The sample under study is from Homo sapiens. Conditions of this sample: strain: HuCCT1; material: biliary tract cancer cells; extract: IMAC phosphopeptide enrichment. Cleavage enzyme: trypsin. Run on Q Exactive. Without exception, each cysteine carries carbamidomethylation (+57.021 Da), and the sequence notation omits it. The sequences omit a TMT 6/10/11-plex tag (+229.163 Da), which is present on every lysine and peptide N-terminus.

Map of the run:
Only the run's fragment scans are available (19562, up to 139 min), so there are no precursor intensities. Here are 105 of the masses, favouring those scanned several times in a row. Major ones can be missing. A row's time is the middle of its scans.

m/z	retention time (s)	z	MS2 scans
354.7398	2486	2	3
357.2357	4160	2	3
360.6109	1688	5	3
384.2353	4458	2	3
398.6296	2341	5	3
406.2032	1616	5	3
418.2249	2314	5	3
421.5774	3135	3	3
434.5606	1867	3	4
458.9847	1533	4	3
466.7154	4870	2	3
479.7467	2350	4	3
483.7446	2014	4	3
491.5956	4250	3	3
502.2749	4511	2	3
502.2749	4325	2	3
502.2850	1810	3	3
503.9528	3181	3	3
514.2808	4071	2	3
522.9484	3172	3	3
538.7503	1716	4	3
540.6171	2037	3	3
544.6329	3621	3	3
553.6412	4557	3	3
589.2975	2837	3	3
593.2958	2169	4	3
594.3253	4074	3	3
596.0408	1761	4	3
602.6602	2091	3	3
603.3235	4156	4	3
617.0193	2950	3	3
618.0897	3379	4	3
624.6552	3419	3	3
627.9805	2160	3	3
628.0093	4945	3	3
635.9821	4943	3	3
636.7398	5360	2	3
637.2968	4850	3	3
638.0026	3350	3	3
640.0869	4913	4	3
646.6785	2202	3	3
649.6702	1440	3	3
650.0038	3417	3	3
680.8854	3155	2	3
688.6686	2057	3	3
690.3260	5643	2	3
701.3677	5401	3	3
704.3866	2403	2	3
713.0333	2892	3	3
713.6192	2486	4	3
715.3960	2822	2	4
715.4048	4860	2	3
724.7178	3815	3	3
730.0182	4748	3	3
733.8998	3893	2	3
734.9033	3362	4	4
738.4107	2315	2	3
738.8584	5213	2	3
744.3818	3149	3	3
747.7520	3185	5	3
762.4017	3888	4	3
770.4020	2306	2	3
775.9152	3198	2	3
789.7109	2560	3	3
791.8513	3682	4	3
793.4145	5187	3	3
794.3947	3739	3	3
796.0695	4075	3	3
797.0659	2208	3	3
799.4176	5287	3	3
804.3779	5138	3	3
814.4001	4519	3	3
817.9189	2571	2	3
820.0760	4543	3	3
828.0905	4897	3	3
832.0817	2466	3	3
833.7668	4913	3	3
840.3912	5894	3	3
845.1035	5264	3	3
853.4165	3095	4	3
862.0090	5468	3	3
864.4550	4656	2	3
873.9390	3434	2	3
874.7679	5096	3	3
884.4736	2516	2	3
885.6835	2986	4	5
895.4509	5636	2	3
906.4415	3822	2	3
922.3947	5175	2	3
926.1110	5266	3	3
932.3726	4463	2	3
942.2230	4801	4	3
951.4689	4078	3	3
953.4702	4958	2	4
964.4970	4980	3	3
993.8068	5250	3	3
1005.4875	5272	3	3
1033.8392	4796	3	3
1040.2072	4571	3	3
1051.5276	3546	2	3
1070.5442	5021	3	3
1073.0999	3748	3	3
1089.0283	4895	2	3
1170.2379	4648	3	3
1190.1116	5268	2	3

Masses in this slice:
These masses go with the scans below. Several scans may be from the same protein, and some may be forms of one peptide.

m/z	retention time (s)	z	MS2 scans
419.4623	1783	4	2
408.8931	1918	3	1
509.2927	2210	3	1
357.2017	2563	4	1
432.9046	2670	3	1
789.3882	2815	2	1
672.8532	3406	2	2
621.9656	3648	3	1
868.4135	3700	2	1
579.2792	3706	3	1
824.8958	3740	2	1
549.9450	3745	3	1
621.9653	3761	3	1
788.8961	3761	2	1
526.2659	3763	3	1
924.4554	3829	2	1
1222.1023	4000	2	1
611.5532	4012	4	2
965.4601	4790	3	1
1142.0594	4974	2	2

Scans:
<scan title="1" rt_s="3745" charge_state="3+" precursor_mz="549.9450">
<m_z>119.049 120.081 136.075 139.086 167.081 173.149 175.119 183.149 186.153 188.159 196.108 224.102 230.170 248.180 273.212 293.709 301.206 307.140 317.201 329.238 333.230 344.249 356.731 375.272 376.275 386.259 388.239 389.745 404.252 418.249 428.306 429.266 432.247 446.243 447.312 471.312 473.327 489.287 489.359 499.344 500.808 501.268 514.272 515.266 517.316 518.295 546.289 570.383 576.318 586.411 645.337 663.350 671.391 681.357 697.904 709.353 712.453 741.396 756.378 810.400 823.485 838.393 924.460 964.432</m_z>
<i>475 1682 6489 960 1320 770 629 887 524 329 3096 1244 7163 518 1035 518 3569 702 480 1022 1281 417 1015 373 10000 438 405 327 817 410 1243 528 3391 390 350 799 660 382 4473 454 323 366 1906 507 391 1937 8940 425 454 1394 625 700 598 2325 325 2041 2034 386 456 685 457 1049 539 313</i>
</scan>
Top candidate: AMNYEGS(ph)PIK
Reliability: firm
Competing matches: none in contention
Source protein: Nucleophosmin (NPM1, P06748)
Interpreted peaks:
  376.275 y1
  489.359 y2
  586.411 y3
  293.709 y3(2+)
  301.206 b1
  432.247 b2
  546.289 b3
  709.353 b4
  838.393 b5
  712.453 y5-H3PO4
  356.731 y5-H3PO4(2+)
  964.432 b7-H3PO4
  273.212 a1
  404.252 a2
  518.295 a3
  681.357 a4
  810.400 a5
  136.075 imm. Y
  230.170 whole tag

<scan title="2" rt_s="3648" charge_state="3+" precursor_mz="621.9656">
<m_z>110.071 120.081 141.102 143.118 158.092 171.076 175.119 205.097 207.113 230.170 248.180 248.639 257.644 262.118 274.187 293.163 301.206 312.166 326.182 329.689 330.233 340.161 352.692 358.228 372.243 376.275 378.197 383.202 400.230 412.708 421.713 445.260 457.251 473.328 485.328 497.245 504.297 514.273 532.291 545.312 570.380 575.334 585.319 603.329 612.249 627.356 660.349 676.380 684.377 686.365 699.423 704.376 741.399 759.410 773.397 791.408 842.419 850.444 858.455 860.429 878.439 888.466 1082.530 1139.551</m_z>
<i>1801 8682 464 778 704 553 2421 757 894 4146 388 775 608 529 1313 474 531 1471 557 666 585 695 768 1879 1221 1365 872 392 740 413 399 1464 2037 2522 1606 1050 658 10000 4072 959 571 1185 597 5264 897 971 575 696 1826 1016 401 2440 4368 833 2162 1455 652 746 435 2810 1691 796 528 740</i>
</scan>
Top candidate: QSSATSSFGGLGGGS(ph)VR
Reliability: firm
Competing matches: none in contention
Source protein: Keratin, type I cytoskeletal 19 (KRT19, P08727) (or a close relative)
Interpreted peaks:
  175.119 y1
  274.187 y2
  612.249 y6
  358.228 b1
  445.260 b2
  532.291 b3
  603.329 b4
  704.376 b5
  791.408 b6
  878.439 b7
  1082.530 b9
  1139.551 b10
  158.092 y1-NH3
  400.230 y4-H3PO4
  457.251 y5-H3PO4
  627.356 y7-H3PO4
  684.377 y8-H3PO4
  741.399 y9-H3PO4
  888.466 y10-H3PO4
  585.319 b4-H2O
  686.365 b5-H2O
  773.397 b6-H2O
  860.429 b7-H2O
  330.233 a1
  504.297 a3
  575.334 a4
  676.380 a5
  850.444 a7
  205.097 FG internal
  262.118 FGG internal
  120.081 imm. F
  230.170 whole tag

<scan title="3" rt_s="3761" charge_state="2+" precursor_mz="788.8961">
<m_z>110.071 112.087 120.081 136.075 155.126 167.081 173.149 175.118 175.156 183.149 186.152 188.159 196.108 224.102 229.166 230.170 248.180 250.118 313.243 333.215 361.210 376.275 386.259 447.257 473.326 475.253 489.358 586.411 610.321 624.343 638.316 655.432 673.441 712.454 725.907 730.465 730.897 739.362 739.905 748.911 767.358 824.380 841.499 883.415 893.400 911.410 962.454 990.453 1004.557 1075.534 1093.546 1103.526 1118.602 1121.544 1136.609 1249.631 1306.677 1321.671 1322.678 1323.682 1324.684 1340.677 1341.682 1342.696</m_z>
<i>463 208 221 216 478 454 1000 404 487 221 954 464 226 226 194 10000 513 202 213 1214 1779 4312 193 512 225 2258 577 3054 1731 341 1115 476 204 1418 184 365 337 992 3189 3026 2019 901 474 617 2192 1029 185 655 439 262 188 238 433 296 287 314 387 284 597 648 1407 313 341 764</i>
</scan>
Against scan 1, the neutral mass is about 71.04 Da lighter. The peaks in common include that scan's y1, y2 and y3. Moved by the same mass: that scan's b2 to 361.210 (b1 here), b3 to 475.253 (b2 here), b4 to 638.316 (b3 here), b5 to 767.358 (b4 here).
Top candidate: MNYEGS(ph)PIK
Reliability: firm
Competing matches: none in contention
Source protein: Nucleophosmin (NPM1, P06748)
Interpreted peaks:
  376.275 y1
  489.358 y2
  586.411 y3
  361.210 b1
  475.253 b2
  638.316 b3
  767.358 b4
  824.380 b5
  655.432 y4-H3PO4
  712.454 y5-H3PO4
  841.499 y6-H3PO4
  1004.557 y7-H3PO4
  1118.602 y8-H3PO4
  893.400 b6-H3PO4
  990.453 b7-H3PO4
  333.215 a1
  447.257 a2
  610.321 a3
  739.362 a4
  739.905 prec-H3PO4(2+)
  136.075 imm. Y
  230.170 whole tag

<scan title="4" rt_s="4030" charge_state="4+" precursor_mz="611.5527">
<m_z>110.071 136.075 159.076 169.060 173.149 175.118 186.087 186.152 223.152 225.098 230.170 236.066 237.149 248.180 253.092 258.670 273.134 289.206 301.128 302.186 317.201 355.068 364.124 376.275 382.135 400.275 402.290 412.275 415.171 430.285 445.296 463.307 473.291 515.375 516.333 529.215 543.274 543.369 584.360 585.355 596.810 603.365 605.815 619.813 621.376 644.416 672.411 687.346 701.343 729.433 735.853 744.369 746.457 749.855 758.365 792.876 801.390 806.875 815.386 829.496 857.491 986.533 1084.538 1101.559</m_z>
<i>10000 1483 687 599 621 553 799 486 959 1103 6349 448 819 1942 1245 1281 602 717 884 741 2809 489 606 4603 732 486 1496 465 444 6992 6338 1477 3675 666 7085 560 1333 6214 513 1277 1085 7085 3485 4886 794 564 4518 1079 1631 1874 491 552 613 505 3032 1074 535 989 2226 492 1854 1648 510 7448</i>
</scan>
Top candidate: SLLEGQEDHYNNLSAS(ph)K
Reliability: firm
Competing matches: none in contention
Source protein: Keratin, type I cytoskeletal 19 (KRT19, P08727) (or a close relative)
Interpreted peaks:
  376.275 y1
  543.274 y2
  701.343 y4
  317.201 b1
  430.285 b2
  543.369 b3
  672.411 b4
  729.433 b5
  857.491 b6
  986.533 b7
  1101.559 b8
  619.813 b9(2+)
  758.365 b11(2+)
  815.386 b12(2+)
  445.296 y2-H3PO4
  223.152 y2-H3PO4(2+)
  516.333 y3-H3PO4
  258.670 y3-H3PO4(2+)
  603.365 y4-H3PO4
  302.186 y4-H3PO4(2+)
  412.275 b2-H2O
  1084.538 b8-NH3
  749.855 b11-NH3(2+)
  806.875 b12-NH3(2+)
  289.206 a1
  402.290 a2
  515.375 a3
  644.416 a4
  829.496 a6
  159.076 SA internal
  186.087 GQ internal
  225.098 DH-CO internal
  253.092 DH internal
  273.134 HY-CO internal
  301.128 HY internal
  364.124 EDH-H2O internal
  382.135 EDH internal
  415.171 HYN internal
  529.215 HYNN internal
  110.071 imm. H
  136.075 imm. Y
  230.170 whole tag

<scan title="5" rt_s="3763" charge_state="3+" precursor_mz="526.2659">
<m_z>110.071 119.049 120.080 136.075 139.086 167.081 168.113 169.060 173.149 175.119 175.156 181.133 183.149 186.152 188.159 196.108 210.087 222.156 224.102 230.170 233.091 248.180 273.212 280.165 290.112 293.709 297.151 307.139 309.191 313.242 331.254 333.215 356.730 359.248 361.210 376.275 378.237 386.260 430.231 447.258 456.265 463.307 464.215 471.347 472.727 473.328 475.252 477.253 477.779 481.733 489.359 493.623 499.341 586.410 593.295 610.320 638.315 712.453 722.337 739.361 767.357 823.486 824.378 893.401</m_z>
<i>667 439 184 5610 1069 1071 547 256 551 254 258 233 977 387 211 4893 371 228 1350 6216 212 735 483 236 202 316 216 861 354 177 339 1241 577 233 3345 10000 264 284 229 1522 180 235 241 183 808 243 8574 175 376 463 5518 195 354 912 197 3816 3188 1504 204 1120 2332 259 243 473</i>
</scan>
The same neutral mass as scan 3, in a different charge state and at about the same time. Shared peaks include scan 3's b1, b2, b3, b4, b5, y1, y2 and y3.
Top candidate: MNYEGS(ph)PIK
Reliability: firm
Competing matches: none in contention
Source protein: Nucleophosmin (NPM1, P06748)
Interpreted peaks:
  376.275 y1
  489.359 y2
  586.410 y3
  293.709 y3(2+)
  361.210 b1
  475.252 b2
  638.315 b3
  767.357 b4
  824.378 b5
  359.248 y1-NH3
  471.347 y2-H2O
  712.453 y5-H3PO4
  356.730 y5-H3PO4(2+)
  893.401 b6-H3PO4
  333.215 a1
  447.258 a2
  610.320 a3
  739.361 a4
  136.075 imm. Y
  230.170 whole tag

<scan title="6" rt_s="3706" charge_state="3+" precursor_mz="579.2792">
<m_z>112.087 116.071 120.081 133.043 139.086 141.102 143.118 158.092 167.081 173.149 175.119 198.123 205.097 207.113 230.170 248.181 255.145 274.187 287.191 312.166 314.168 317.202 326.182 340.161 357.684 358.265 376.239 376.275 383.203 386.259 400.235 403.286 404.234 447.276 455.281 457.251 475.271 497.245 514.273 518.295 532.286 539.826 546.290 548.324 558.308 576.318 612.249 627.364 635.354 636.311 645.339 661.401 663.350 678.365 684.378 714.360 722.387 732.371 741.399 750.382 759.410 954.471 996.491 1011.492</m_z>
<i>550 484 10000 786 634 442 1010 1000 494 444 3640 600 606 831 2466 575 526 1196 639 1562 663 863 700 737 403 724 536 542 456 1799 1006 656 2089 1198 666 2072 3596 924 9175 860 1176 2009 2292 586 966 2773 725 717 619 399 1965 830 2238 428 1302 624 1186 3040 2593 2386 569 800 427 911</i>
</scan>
Compared with scan 2, the neutral mass is about 128.06 Da lighter. Shared peaks include that scan's y1, y2 and y6. Shifted by that mass: scan 2's b2 to 317.202 (b1 here), b3 to 404.234 (b2 here), b4 to 475.271 (b3 here), b5 to 576.318 (b4 here), b6 to 663.350 (b5 here).
Top candidate: SSATSSFGGLGGGS(ph)VR
Reliability: firm
Competing matches: none in contention
Source protein: Keratin, type I cytoskeletal 19 (KRT19, P08727) (or a close relative)
Interpreted peaks:
  175.119 y1
  274.187 y2
  612.249 y6
  317.202 b1
  404.234 b2
  475.271 b3
  576.318 b4
  663.350 b5
  750.382 b6
  954.471 b8
  1011.492 b9
  158.092 y1-NH3
  457.251 y5-H3PO4
  514.273 y6-H3PO4
  684.378 y8-H3PO4
  741.399 y9-H3PO4
  558.308 b4-H2O
  645.339 b5-H2O
  732.371 b6-H2O
  376.239 a2
  447.276 a3
  548.324 a4
  635.354 a5
  722.387 a6
  205.097 FG internal
  112.087 imm. R-NH3
  120.081 imm. F
  230.170 whole tag

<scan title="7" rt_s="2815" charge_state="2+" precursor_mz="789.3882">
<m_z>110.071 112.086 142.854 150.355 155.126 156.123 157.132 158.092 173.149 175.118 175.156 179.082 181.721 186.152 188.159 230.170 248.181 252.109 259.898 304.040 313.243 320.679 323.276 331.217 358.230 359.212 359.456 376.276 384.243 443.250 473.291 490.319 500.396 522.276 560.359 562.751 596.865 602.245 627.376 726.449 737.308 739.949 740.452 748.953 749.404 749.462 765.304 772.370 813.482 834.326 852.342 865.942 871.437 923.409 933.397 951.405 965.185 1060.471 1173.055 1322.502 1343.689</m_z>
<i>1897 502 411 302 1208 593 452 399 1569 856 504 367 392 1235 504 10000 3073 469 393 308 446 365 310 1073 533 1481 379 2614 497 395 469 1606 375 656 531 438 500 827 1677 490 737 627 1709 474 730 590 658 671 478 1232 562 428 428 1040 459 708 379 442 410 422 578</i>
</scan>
Top candidate: EY(ph)YSVHNK
Reliability: tentative
Competing matches: EYY(ph)SVHNK (tentative)
The site of the modification is ambiguous.
Source protein: Hepatocyte growth factor receptor (MET, P08581)
Interpreted peaks for the first candidate:
  376.276 y1
  490.319 y2
  627.376 y3
  726.449 y4
  813.482 y5
  359.212 b1
  602.245 b2
  765.304 b3
  852.342 b4
  951.405 b5
  473.291 y2-NH3
  834.326 b4-H2O
  933.397 b5-H2O
  331.217 a1
  737.308 a3
  923.409 a5
  110.071 imm. H
  230.170 whole tag

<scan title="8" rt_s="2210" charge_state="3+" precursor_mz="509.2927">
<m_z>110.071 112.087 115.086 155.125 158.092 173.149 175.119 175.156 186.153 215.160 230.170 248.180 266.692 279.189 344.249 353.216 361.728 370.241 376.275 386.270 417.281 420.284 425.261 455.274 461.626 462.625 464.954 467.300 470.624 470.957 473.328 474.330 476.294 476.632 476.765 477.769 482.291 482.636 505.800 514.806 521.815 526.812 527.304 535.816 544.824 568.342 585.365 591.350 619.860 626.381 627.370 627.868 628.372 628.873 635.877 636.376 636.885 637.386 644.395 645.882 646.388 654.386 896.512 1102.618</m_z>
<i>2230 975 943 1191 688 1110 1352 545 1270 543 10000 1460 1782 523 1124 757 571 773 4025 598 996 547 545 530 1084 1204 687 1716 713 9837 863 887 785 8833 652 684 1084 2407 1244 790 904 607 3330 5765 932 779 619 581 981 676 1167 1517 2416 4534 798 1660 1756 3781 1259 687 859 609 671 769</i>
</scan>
Top candidate: RAQS(ph)IERK
Reliability: firm
Competing matches: none in contention
Source protein: Etoposide-induced protein 2.4 homolog (EI24, O14681)
Interpreted peaks:
  376.275 y1
  266.692 y2(2+)
  386.270 b1
  585.365 b3
  644.395 y3-NH3
  521.815 y7-H3PO4(2+)
  568.342 b3-NH3
  654.386 b4-H3PO4
  896.512 b6-H3PO4
  526.812 b7-H3PO4(2+)
  476.632 prec-H3PO4(3+)
  112.087 imm. R-NH3
  230.170 whole tag

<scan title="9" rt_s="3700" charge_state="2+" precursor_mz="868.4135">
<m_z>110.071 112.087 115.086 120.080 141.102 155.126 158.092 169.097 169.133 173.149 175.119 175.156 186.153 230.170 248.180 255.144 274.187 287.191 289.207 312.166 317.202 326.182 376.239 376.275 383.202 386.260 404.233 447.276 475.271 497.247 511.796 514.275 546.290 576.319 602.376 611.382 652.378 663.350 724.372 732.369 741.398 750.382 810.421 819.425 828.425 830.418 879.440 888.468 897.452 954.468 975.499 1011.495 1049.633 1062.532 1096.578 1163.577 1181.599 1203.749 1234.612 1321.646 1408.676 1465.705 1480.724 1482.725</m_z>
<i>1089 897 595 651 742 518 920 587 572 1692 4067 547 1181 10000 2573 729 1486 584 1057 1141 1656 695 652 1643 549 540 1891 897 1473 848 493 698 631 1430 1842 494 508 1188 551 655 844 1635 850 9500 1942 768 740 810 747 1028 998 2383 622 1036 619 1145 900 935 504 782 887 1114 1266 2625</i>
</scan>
Same neutral mass as scan 6, in a different charge state and at about the same time. Shared peaks include scan 6's b3, b4, b5, b6, b8, b9, y1 and y2.
Top candidate: SSATSSFGGLGGGS(ph)VR
Reliability: firm
Competing matches: none in contention
Source protein: Keratin, type I cytoskeletal 19 (KRT19, P08727) (or a close relative)
Interpreted peaks:
  175.119 y1
  274.187 y2
  317.202 b1
  404.233 b2
  475.271 b3
  576.319 b4
  663.350 b5
  750.382 b6
  897.452 b7
  954.468 b8
  1011.495 b9
  1181.599 b11
  158.092 y1-NH3
  514.275 y6-H3PO4
  741.398 y9-H3PO4
  888.468 y10-H3PO4
  975.499 y11-H3PO4
  1062.532 y12-H3PO4
  1234.612 y14-H3PO4
  1321.646 y15-H3PO4
  732.369 b6-H2O
  879.440 b7-H2O
  289.207 a1
  376.239 a2
  447.276 a3
  819.425 prec-H3PO4(2+)
  112.087 imm. R-NH3
  120.080 imm. F
  230.170 whole tag

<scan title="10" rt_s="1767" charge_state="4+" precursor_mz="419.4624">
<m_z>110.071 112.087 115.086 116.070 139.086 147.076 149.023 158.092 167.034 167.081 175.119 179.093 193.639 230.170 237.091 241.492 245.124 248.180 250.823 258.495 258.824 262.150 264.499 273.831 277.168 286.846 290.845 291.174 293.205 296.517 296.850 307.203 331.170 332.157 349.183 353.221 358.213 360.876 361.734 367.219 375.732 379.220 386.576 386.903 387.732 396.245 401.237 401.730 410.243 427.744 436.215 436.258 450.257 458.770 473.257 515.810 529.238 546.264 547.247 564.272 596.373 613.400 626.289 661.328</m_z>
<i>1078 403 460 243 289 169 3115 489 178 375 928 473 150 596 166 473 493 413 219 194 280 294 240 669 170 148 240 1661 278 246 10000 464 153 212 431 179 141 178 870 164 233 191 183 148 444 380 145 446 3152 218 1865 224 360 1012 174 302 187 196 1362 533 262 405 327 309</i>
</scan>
Top candidate: RLNHS(ph)PPQSSSR
Reliability: firm
Competing matches: none in contention
Source protein: RNA-binding protein 26 (RBM26, Q5T8P6)
Interpreted peaks:
  175.119 y1
  262.150 y2
  349.183 y3
  436.215 y4
  564.272 y5
  661.328 y6
  331.170 y6(2+)
  193.639 b1(2+)
  613.400 b3
  307.203 b3(2+)
  375.732 b4(2+)
  250.823 b4(3+)
  158.092 y1-NH3
  245.124 y2-NH3
  332.157 y3-NH3
  546.264 y5-H2O
  547.247 y5-NH3
  596.373 b3-NH3
  367.219 b4-NH3(2+)
  410.243 b5-H3PO4(2+)
  458.770 b6-H3PO4(2+)
  110.071 imm. H
  112.087 imm. R-NH3
  230.170 whole tag

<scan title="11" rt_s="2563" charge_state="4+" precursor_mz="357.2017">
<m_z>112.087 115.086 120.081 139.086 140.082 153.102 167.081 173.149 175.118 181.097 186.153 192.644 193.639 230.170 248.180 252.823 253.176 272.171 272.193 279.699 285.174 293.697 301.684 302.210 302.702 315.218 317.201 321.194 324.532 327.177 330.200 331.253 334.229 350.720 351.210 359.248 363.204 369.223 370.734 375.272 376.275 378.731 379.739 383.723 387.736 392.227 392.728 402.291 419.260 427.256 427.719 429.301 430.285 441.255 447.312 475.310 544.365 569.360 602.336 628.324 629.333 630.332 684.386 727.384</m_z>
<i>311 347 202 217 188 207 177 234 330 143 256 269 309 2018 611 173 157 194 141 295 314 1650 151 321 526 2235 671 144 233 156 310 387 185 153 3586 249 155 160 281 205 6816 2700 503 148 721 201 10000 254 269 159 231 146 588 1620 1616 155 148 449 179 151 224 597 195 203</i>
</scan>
Top candidate: SIRDT(ph)PAK
Reliability: firm
Competing matches: none in contention
Source protein: Nucleophosmin (NPM1, P06748)
Interpreted peaks:
  376.275 y1
  447.312 y2
  544.365 y3
  317.201 b1
  430.285 b2
  293.697 b3(2+)
  351.210 b4(2+)
  359.248 y1-NH3
  429.301 y2-H2O
  569.360 b3-NH3
  684.386 b4-NH3
  392.728 b5-H3PO4(2+)
  441.255 b6-H3PO4(2+)
  402.291 a2
  112.087 imm. R-NH3
  230.170 whole tag

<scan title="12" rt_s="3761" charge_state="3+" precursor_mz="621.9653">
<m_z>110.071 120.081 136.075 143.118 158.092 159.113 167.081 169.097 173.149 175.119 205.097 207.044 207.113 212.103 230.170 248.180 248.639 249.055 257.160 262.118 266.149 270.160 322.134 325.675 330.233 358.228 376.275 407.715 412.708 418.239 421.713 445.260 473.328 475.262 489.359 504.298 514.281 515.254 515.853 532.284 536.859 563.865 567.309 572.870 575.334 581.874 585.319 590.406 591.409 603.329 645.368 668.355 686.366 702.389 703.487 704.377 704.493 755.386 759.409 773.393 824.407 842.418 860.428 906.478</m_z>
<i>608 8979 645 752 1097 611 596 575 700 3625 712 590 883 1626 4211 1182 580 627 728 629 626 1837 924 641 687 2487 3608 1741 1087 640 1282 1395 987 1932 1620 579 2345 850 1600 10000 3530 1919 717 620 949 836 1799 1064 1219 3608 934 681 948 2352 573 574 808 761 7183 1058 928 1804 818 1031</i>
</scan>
Same precursor as scan 2, but 2 min later. A modification may sit on another residue here, which would move the fragments between the two sites. Shared peaks include scan 2's b1, b2, b4, b5 and y1.
Top candidate: QSSATS(ph)SFGGLGGGSVR
Reliability: tentative
Competing matches: QSSATSS(ph)FGGLGGGSVR (speculative); QSS(ph)ATSSFGGLGGGSVR (speculative)
The site of the modification is ambiguous.
Source protein: Keratin, type I cytoskeletal 19 (KRT19, P08727) (or a close relative)
Interpreted peaks for the first candidate:
  175.119 y1
  418.239 y4
  475.262 y5
  645.368 y7
  702.389 y8
  759.409 y9
  906.478 y10
  358.228 b1
  445.260 b2
  603.329 b4
  704.377 b5
  158.092 y1-NH3
  257.160 y2-NH3
  515.254 y6-NH3
  514.281 b3-H2O
  585.319 b4-H2O
  686.366 b5-H2O
  773.393 b6-H3PO4
  860.428 b7-H3PO4
  330.233 a1
  504.298 a3
  575.334 a4
  205.097 FG internal
  262.118 FGG internal
  120.081 imm. F
  230.170 whole tag

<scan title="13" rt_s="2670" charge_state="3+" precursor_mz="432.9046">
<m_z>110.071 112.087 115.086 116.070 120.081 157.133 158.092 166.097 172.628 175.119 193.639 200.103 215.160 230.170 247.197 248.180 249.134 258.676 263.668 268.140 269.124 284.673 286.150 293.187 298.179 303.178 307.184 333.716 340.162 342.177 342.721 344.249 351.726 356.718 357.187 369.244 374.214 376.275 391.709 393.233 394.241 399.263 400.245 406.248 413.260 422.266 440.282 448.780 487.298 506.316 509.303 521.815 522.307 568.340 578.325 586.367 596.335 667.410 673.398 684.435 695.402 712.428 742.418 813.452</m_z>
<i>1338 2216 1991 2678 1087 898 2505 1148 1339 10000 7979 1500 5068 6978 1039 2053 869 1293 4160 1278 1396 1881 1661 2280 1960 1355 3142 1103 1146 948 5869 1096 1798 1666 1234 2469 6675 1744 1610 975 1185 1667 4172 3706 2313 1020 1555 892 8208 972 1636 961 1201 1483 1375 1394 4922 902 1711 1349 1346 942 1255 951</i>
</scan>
Top candidate: RAS(ph)SVLAQR
Reliability: firm
Competing matches: none in contention
Source protein: Etoposide-induced protein 2.4 homolog (EI24, O14681)
Interpreted peaks:
  175.119 y1
  303.178 y2
  374.214 y3
  487.298 y4
  586.367 y5
  673.398 y6
  193.639 b1(2+)
  158.092 y1-NH3
  286.150 y2-NH3
  357.187 y3-NH3
  742.418 y7-H3PO4
  813.452 y8-H3PO4
  440.282 b2-NH3
  263.668 b3-H3PO4(2+)
  307.184 b4-H3PO4(2+)
  712.428 b5-H3PO4
  356.718 b5-H3PO4(2+)
  413.260 b6-H3PO4(2+)
  448.780 b7-H3PO4(2+)
  400.245 prec-H3PO4(3+)
  200.103 AQ internal
  112.087 imm. R-NH3
  230.170 whole tag

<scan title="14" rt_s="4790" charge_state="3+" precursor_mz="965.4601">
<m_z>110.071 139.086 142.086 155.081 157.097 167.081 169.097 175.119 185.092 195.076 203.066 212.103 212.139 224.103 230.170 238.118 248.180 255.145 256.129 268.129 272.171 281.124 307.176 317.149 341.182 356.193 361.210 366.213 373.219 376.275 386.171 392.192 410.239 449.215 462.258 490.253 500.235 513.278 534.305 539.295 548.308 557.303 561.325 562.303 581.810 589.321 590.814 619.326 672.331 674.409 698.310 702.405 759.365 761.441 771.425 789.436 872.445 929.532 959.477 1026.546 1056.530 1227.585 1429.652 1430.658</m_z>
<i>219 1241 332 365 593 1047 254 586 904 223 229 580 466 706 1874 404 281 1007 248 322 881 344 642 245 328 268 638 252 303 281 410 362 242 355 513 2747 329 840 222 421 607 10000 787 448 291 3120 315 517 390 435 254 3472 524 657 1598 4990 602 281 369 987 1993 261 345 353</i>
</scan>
Top candidate: MEVLS(ph)PASP(ox)GGLSDGNPSLSDPSTPR as its M+1 isotope
Reliability: firm
Competing matches: none in contention
Source protein: Myb/SANT-like DNA-binding domain-containing protein 2 (MSANTD2, Q6P1R3)
Interpreted peaks:
  175.119 y1
  272.171 y2
  373.219 y3
  557.303 y5
  672.331 y6
  759.365 y7
  872.445 y8
  959.477 y9
  1056.530 y10
  1227.585 y12
  1429.652 y14
  361.210 b1
  490.253 b2
  589.321 b3
  702.405 b4
  255.145 y2-NH3
  356.193 y3-NH3
  539.295 y5-H2O
  771.425 b5-H3PO4
  1026.546 b8-H3PO4
  462.258 a2
  561.325 a3
  674.409 a4
  157.097 PS-CO internal
  167.081 PS-H2O internal
  169.097 PA internal
  185.092 PS internal
  203.066 SD internal
  212.103 NP internal
  238.118 PAS-H2O internal
  256.129 PAS internal
  341.182 P(ox)GGL internal
  500.235 PSLSD internal
  230.170 whole tag
  1430.658 y14 13C

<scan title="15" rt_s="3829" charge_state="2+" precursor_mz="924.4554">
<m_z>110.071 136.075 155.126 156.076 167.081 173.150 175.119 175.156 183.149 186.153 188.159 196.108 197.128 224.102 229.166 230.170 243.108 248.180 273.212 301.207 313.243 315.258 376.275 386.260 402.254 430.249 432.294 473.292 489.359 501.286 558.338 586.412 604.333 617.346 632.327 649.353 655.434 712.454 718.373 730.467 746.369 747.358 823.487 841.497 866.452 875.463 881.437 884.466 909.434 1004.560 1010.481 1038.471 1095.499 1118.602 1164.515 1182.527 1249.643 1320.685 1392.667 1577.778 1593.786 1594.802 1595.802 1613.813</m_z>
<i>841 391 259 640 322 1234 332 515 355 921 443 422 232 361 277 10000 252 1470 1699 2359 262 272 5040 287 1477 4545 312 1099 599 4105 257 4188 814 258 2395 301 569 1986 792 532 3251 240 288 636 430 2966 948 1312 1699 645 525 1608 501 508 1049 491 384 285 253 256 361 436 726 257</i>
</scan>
Compared with scan 1, the neutral mass is about 200.08 Da heavier. The peaks in common include scan 1's b1, y1, y2 and y3. Moved by the same mass: that scan's b2 to 632.327 (b4 here), b3 to 746.369 (b5 here), b4 to 909.434 (b6 here), b5 to 1038.471 (b7 here).
Top candidate: AEAMNYEGS(ph)PIK
Reliability: firm
Competing matches: none in contention
Source protein: Nucleophosmin (NPM1, P06748)
Interpreted peaks:
  376.275 y1
  489.359 y2
  586.412 y3
  301.207 b1
  430.249 b2
  501.286 b3
  632.327 b4
  746.369 b5
  909.434 b6
  1038.471 b7
  1095.499 b8
  655.434 y4-H3PO4
  712.454 y5-H3PO4
  841.497 y6-H3PO4
  1004.560 y7-H3PO4
  1118.602 y8-H3PO4
  1249.643 y9-H3PO4
  1320.685 y10-H3PO4
  1164.515 b9-H3PO4
  273.212 a1
  402.254 a2
  473.292 a3
  604.333 a4
  718.373 a5
  881.437 a6
  1010.481 a7
  875.463 prec-H3PO4(2+)
  136.075 imm. Y
  230.170 whole tag

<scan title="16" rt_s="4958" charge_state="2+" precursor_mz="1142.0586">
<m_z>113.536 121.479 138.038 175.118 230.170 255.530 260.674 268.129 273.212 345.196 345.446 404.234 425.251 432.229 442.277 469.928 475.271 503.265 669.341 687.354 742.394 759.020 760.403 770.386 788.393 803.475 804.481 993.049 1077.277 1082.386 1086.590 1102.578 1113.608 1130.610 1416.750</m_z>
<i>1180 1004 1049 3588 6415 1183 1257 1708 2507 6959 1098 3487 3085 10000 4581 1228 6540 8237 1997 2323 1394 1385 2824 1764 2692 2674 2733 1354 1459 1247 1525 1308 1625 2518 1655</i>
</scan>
Top candidate: DSAPSTPTS(ph)PTEFLTPGLR
Reliability: fair
Competing matches: DSAPSTPT(ph)SPTEFLTPGLR (speculative)
The site of the modification is ambiguous.
Source protein: Sacsin (SACS, Q9NZJ4)
Interpreted peaks for the first candidate:
  175.118 y1
  442.277 y4
  803.475 y7
  1130.610 y10
  345.196 b1
  432.229 b2
  503.265 b3
  687.354 b5
  788.393 b6
  425.251 y4-NH3
  669.341 b5-H2O
  770.386 b6-H2O
  404.234 a2
  475.271 a3
  760.403 a6
  230.170 whole tag
  804.481 y7 13C

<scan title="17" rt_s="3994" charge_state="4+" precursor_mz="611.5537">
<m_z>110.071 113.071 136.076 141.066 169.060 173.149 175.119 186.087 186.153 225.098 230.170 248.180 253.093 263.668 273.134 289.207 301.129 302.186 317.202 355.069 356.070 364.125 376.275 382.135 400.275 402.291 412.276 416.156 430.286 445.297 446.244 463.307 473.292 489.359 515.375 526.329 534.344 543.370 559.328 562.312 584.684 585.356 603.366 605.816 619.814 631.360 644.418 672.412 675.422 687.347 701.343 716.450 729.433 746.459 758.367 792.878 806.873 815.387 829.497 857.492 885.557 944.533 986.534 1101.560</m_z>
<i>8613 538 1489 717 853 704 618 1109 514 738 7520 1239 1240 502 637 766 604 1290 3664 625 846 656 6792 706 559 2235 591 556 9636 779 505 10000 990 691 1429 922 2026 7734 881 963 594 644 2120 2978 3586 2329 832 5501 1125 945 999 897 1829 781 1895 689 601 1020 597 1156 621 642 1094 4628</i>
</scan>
The same precursor as scan 4. A modification may sit on another residue here, which would move the fragments between the two sites. The peaks in common include scan 4's b6, b7, b8, b9(2+), b11(2+), b12(2+), y1 and y4.
Top candidate: SLLEGQEDHYNNLS(ph)ASK
Reliability: firm
Competing matches: none in contention
Source protein: Keratin, type I cytoskeletal 19 (KRT19, P08727) (or a close relative)
Interpreted peaks:
  376.275 y1
  463.307 y2
  534.344 y3
  701.343 y4
  317.202 b1
  430.286 b2
  543.370 b3
  672.412 b4
  729.433 b5
  857.492 b6
  986.534 b7
  1101.560 b8
  619.814 b9(2+)
  758.367 b11(2+)
  815.387 b12(2+)
  445.297 y2-H2O
  603.366 y4-H3PO4
  302.186 y4-H3PO4(2+)
  716.450 y5-H3PO4
  944.533 y7-H3PO4
  412.276 b2-H2O
  806.873 b12-NH3(2+)
  289.207 a1
  402.291 a2
  515.375 a3
  644.418 a4
  829.497 a6
  186.087 GQ internal
  225.098 DH-CO internal
  253.093 DH internal
  273.134 HY-CO internal
  301.129 HY internal
  364.125 EDH-H2O internal
  382.135 EDH internal
  416.156 DHY internal
  110.071 imm. H
  136.076 imm. Y
  230.170 whole tag

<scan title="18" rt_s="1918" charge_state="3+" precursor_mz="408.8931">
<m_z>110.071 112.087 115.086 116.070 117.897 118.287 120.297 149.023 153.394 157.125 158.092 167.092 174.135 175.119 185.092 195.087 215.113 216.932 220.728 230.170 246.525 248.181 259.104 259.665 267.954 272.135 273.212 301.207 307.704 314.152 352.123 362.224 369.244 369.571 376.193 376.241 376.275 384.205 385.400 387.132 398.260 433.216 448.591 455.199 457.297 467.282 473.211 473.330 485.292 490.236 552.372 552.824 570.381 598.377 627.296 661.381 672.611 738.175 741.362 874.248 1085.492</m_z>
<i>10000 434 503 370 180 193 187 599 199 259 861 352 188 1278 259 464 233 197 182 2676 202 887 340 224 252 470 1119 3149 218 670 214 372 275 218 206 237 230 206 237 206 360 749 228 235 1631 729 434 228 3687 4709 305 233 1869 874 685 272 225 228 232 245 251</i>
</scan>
Top candidate: APSIHGGSGGR
Reliability: firm
Competing matches: none in contention
Source protein: Keratin, type I cytoskeletal 19 (KRT19, P08727) (or a close relative)
Interpreted peaks:
  175.119 y1
  376.193 y4
  433.216 y5
  490.236 y6
  627.296 y7
  314.152 y7(2+)
  301.207 b1
  398.260 b2
  485.292 b3
  598.377 b4
  158.092 y1-NH3
  215.113 y2-NH3
  272.135 y3-NH3
  473.211 y6-NH3
  467.282 b3-H2O
  273.212 a1
  457.297 a3
  570.381 a4
  167.092 HG-CO internal
  185.092 PS internal
  195.087 HG internal
  259.104 GGSG internal
  110.071 imm. H
  112.087 imm. R-NH3
  230.170 whole tag

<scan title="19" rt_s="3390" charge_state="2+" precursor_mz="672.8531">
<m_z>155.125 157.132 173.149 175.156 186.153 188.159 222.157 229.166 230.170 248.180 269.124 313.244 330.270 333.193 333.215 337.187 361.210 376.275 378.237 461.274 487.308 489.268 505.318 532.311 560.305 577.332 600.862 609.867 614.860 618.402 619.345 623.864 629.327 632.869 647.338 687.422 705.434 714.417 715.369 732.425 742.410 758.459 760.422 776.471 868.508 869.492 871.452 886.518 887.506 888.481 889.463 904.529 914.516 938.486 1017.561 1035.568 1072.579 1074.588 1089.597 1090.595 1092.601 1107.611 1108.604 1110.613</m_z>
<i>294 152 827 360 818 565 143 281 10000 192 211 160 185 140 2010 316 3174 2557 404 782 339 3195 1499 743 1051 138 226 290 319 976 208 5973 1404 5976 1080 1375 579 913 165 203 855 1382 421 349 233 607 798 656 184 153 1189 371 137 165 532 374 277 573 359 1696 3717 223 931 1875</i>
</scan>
Top candidate: MQAS(ph)IEK
Reliability: firm
Competing matches: none in contention
Source protein: Nucleophosmin (NPM1, P06748)
Interpreted peaks:
  376.275 y1
  505.318 y2
  618.402 y3
  361.210 b1
  489.268 b2
  560.305 b3
  487.308 y2-H2O
  687.422 y4-H3PO4
  758.459 y5-H3PO4
  886.518 y6-H3PO4
  629.327 b4-H3PO4
  742.410 b5-H3PO4
  871.452 b6-H3PO4
  333.215 a1
  461.274 a2
  532.311 a3
  623.864 prec-H3PO4(2+)
  230.170 whole tag

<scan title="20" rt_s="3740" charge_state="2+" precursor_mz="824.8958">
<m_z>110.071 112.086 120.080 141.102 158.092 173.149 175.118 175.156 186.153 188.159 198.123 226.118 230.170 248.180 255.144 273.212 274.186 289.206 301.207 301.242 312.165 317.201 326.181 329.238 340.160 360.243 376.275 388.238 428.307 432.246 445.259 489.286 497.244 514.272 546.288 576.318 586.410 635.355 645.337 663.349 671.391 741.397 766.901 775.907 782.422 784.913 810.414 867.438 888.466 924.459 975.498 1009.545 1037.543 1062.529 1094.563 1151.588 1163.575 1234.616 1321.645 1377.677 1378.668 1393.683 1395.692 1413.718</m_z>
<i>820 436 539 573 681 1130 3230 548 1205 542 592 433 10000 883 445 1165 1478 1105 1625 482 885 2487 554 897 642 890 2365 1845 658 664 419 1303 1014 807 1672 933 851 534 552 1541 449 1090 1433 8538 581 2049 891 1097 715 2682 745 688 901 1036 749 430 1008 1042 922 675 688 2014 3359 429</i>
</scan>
Relative to scan 9, the neutral mass is about 87.04 Da lighter. Recurring here: that scan's b1, y1 and y2. Moved by the same mass: scan 9's b3 to 388.238 (b2 here), b4 to 489.286 (b3 here), b5 to 576.318 (b4 here), b6 to 663.349 (b5 here), b7 to 810.414 (b6 here).
Top candidate: SATSSFGGLGGGS(ph)VR
Reliability: firm
Competing matches: none in contention
Source protein: Keratin, type I cytoskeletal 19 (KRT19, P08727) (or a close relative)
Interpreted peaks:
  175.118 y1
  274.186 y2
  317.201 b1
  388.238 b2
  489.286 b3
  576.318 b4
  663.349 b5
  810.414 b6
  867.438 b7
  924.459 b8
  1037.543 b9
  1094.563 b10
  1151.588 b11
  158.092 y1-NH3
  514.272 y6-H3PO4
  741.397 y9-H3PO4
  888.466 y10-H3PO4
  975.498 y11-H3PO4
  1062.529 y12-H3PO4
  1163.575 y13-H3PO4
  1234.616 y14-H3PO4
  645.337 b5-H2O
  289.206 a1
  360.243 a2
  635.355 a5
  782.422 a6
  1009.545 a9
  775.907 prec-H3PO4(2+)
  112.086 imm. R-NH3
  120.080 imm. F
  230.170 whole tag

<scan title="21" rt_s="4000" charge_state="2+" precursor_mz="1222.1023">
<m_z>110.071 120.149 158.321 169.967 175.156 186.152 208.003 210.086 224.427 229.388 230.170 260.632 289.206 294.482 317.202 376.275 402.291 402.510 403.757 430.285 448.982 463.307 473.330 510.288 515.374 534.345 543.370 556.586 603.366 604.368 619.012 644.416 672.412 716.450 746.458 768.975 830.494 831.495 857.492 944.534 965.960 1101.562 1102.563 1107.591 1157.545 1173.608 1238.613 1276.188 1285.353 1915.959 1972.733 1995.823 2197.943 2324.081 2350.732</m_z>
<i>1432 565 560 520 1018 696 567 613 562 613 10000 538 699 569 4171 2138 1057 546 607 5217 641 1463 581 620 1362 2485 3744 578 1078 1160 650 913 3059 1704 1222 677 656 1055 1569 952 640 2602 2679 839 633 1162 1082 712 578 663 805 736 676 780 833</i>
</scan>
Same neutral mass as scan 17, at another charge and at about the same time. The peaks in common include that scan's b2, b3, b4, b6, b8, y1, y2 and y3.
Top candidate: SLLEGQEDHYNNLS(ph)ASK
Reliability: firm
Competing matches: none in contention
Source protein: Keratin, type I cytoskeletal 19 (KRT19, P08727) (or a close relative)
Interpreted peaks:
  376.275 y1
  463.307 y2
  534.345 y3
  317.202 b1
  430.285 b2
  543.370 b3
  672.412 b4
  857.492 b6
  1101.562 b8
  1238.613 b9
  603.366 y4-H3PO4
  716.450 y5-H3PO4
  830.494 y6-H3PO4
  944.534 y7-H3PO4
  1107.591 y8-H3PO4
  289.206 a1
  402.291 a2
  515.374 a3
  644.416 a4
  110.071 imm. H
  230.170 whole tag
  1102.563 b8 13C

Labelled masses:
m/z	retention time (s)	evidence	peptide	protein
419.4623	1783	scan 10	RLNHS(ph)PPQSSSR	RBM26
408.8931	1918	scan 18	APSIHGGSGGR	KRT19 (or a close relative)
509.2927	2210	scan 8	RAQS(ph)IERK	EI24
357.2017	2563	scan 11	SIRDT(ph)PAK	NPM1
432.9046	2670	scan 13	RAS(ph)SVLAQR	EI24
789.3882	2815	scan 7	EY(ph)YSVHNK (site uncertain)	MET
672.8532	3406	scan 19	MQAS(ph)IEK	NPM1
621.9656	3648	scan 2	QSSATSSFGGLGGGS(ph)VR	KRT19 (or a close relative)
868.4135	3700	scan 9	SSATSSFGGLGGGS(ph)VR	KRT19 (or a close relative)
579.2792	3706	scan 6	SSATSSFGGLGGGS(ph)VR	KRT19 (or a close relative)
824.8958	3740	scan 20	SATSSFGGLGGGS(ph)VR	KRT19 (or a close relative)
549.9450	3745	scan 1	AMNYEGS(ph)PIK	NPM1
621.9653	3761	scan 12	QSSATS(ph)SFGGLGGGSVR (site uncertain)	KRT19 (or a close relative)
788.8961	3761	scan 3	MNYEGS(ph)PIK	NPM1
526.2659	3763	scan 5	MNYEGS(ph)PIK	NPM1
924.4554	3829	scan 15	AEAMNYEGS(ph)PIK	NPM1
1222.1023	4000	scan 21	SLLEGQEDHYNNLS(ph)ASK	KRT19 (or a close relative)
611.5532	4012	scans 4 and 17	SLLEGQEDHYNNLSAS(ph)K	KRT19 (or a close relative)
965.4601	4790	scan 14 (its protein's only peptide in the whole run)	MEVLS(ph)PASP(ox)GGLSDGNPSLSDPSTPR as its M+1 isotope	MSANTD2 (rests on one peptide)
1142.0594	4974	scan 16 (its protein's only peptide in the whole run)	DSAPSTPTS(ph)PTEFLTPGLR (site uncertain)	SACS (rests on one peptide)

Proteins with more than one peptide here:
- Scans 1, 3, 5, 11, 15 and 19: 5 peptides of Nucleophosmin (NPM1, P06748). These scans cover residues 62-73, 195-202 and 251-257 of its 294 residues.
- Scans 2, 4, 6, 9, 12, 17, 18, 20 and 21: 5 peptides of Keratin, type I cytoskeletal 19 (KRT19, P08727). These scans cover residues 8-24, 33-43 and 382-398 of its 400 residues.
- Scans 8 and 13: 2 peptides of Etoposide-induced protein 2.4 homolog (EI24, O14681). These scans cover residues 44-60 of its 340 residues.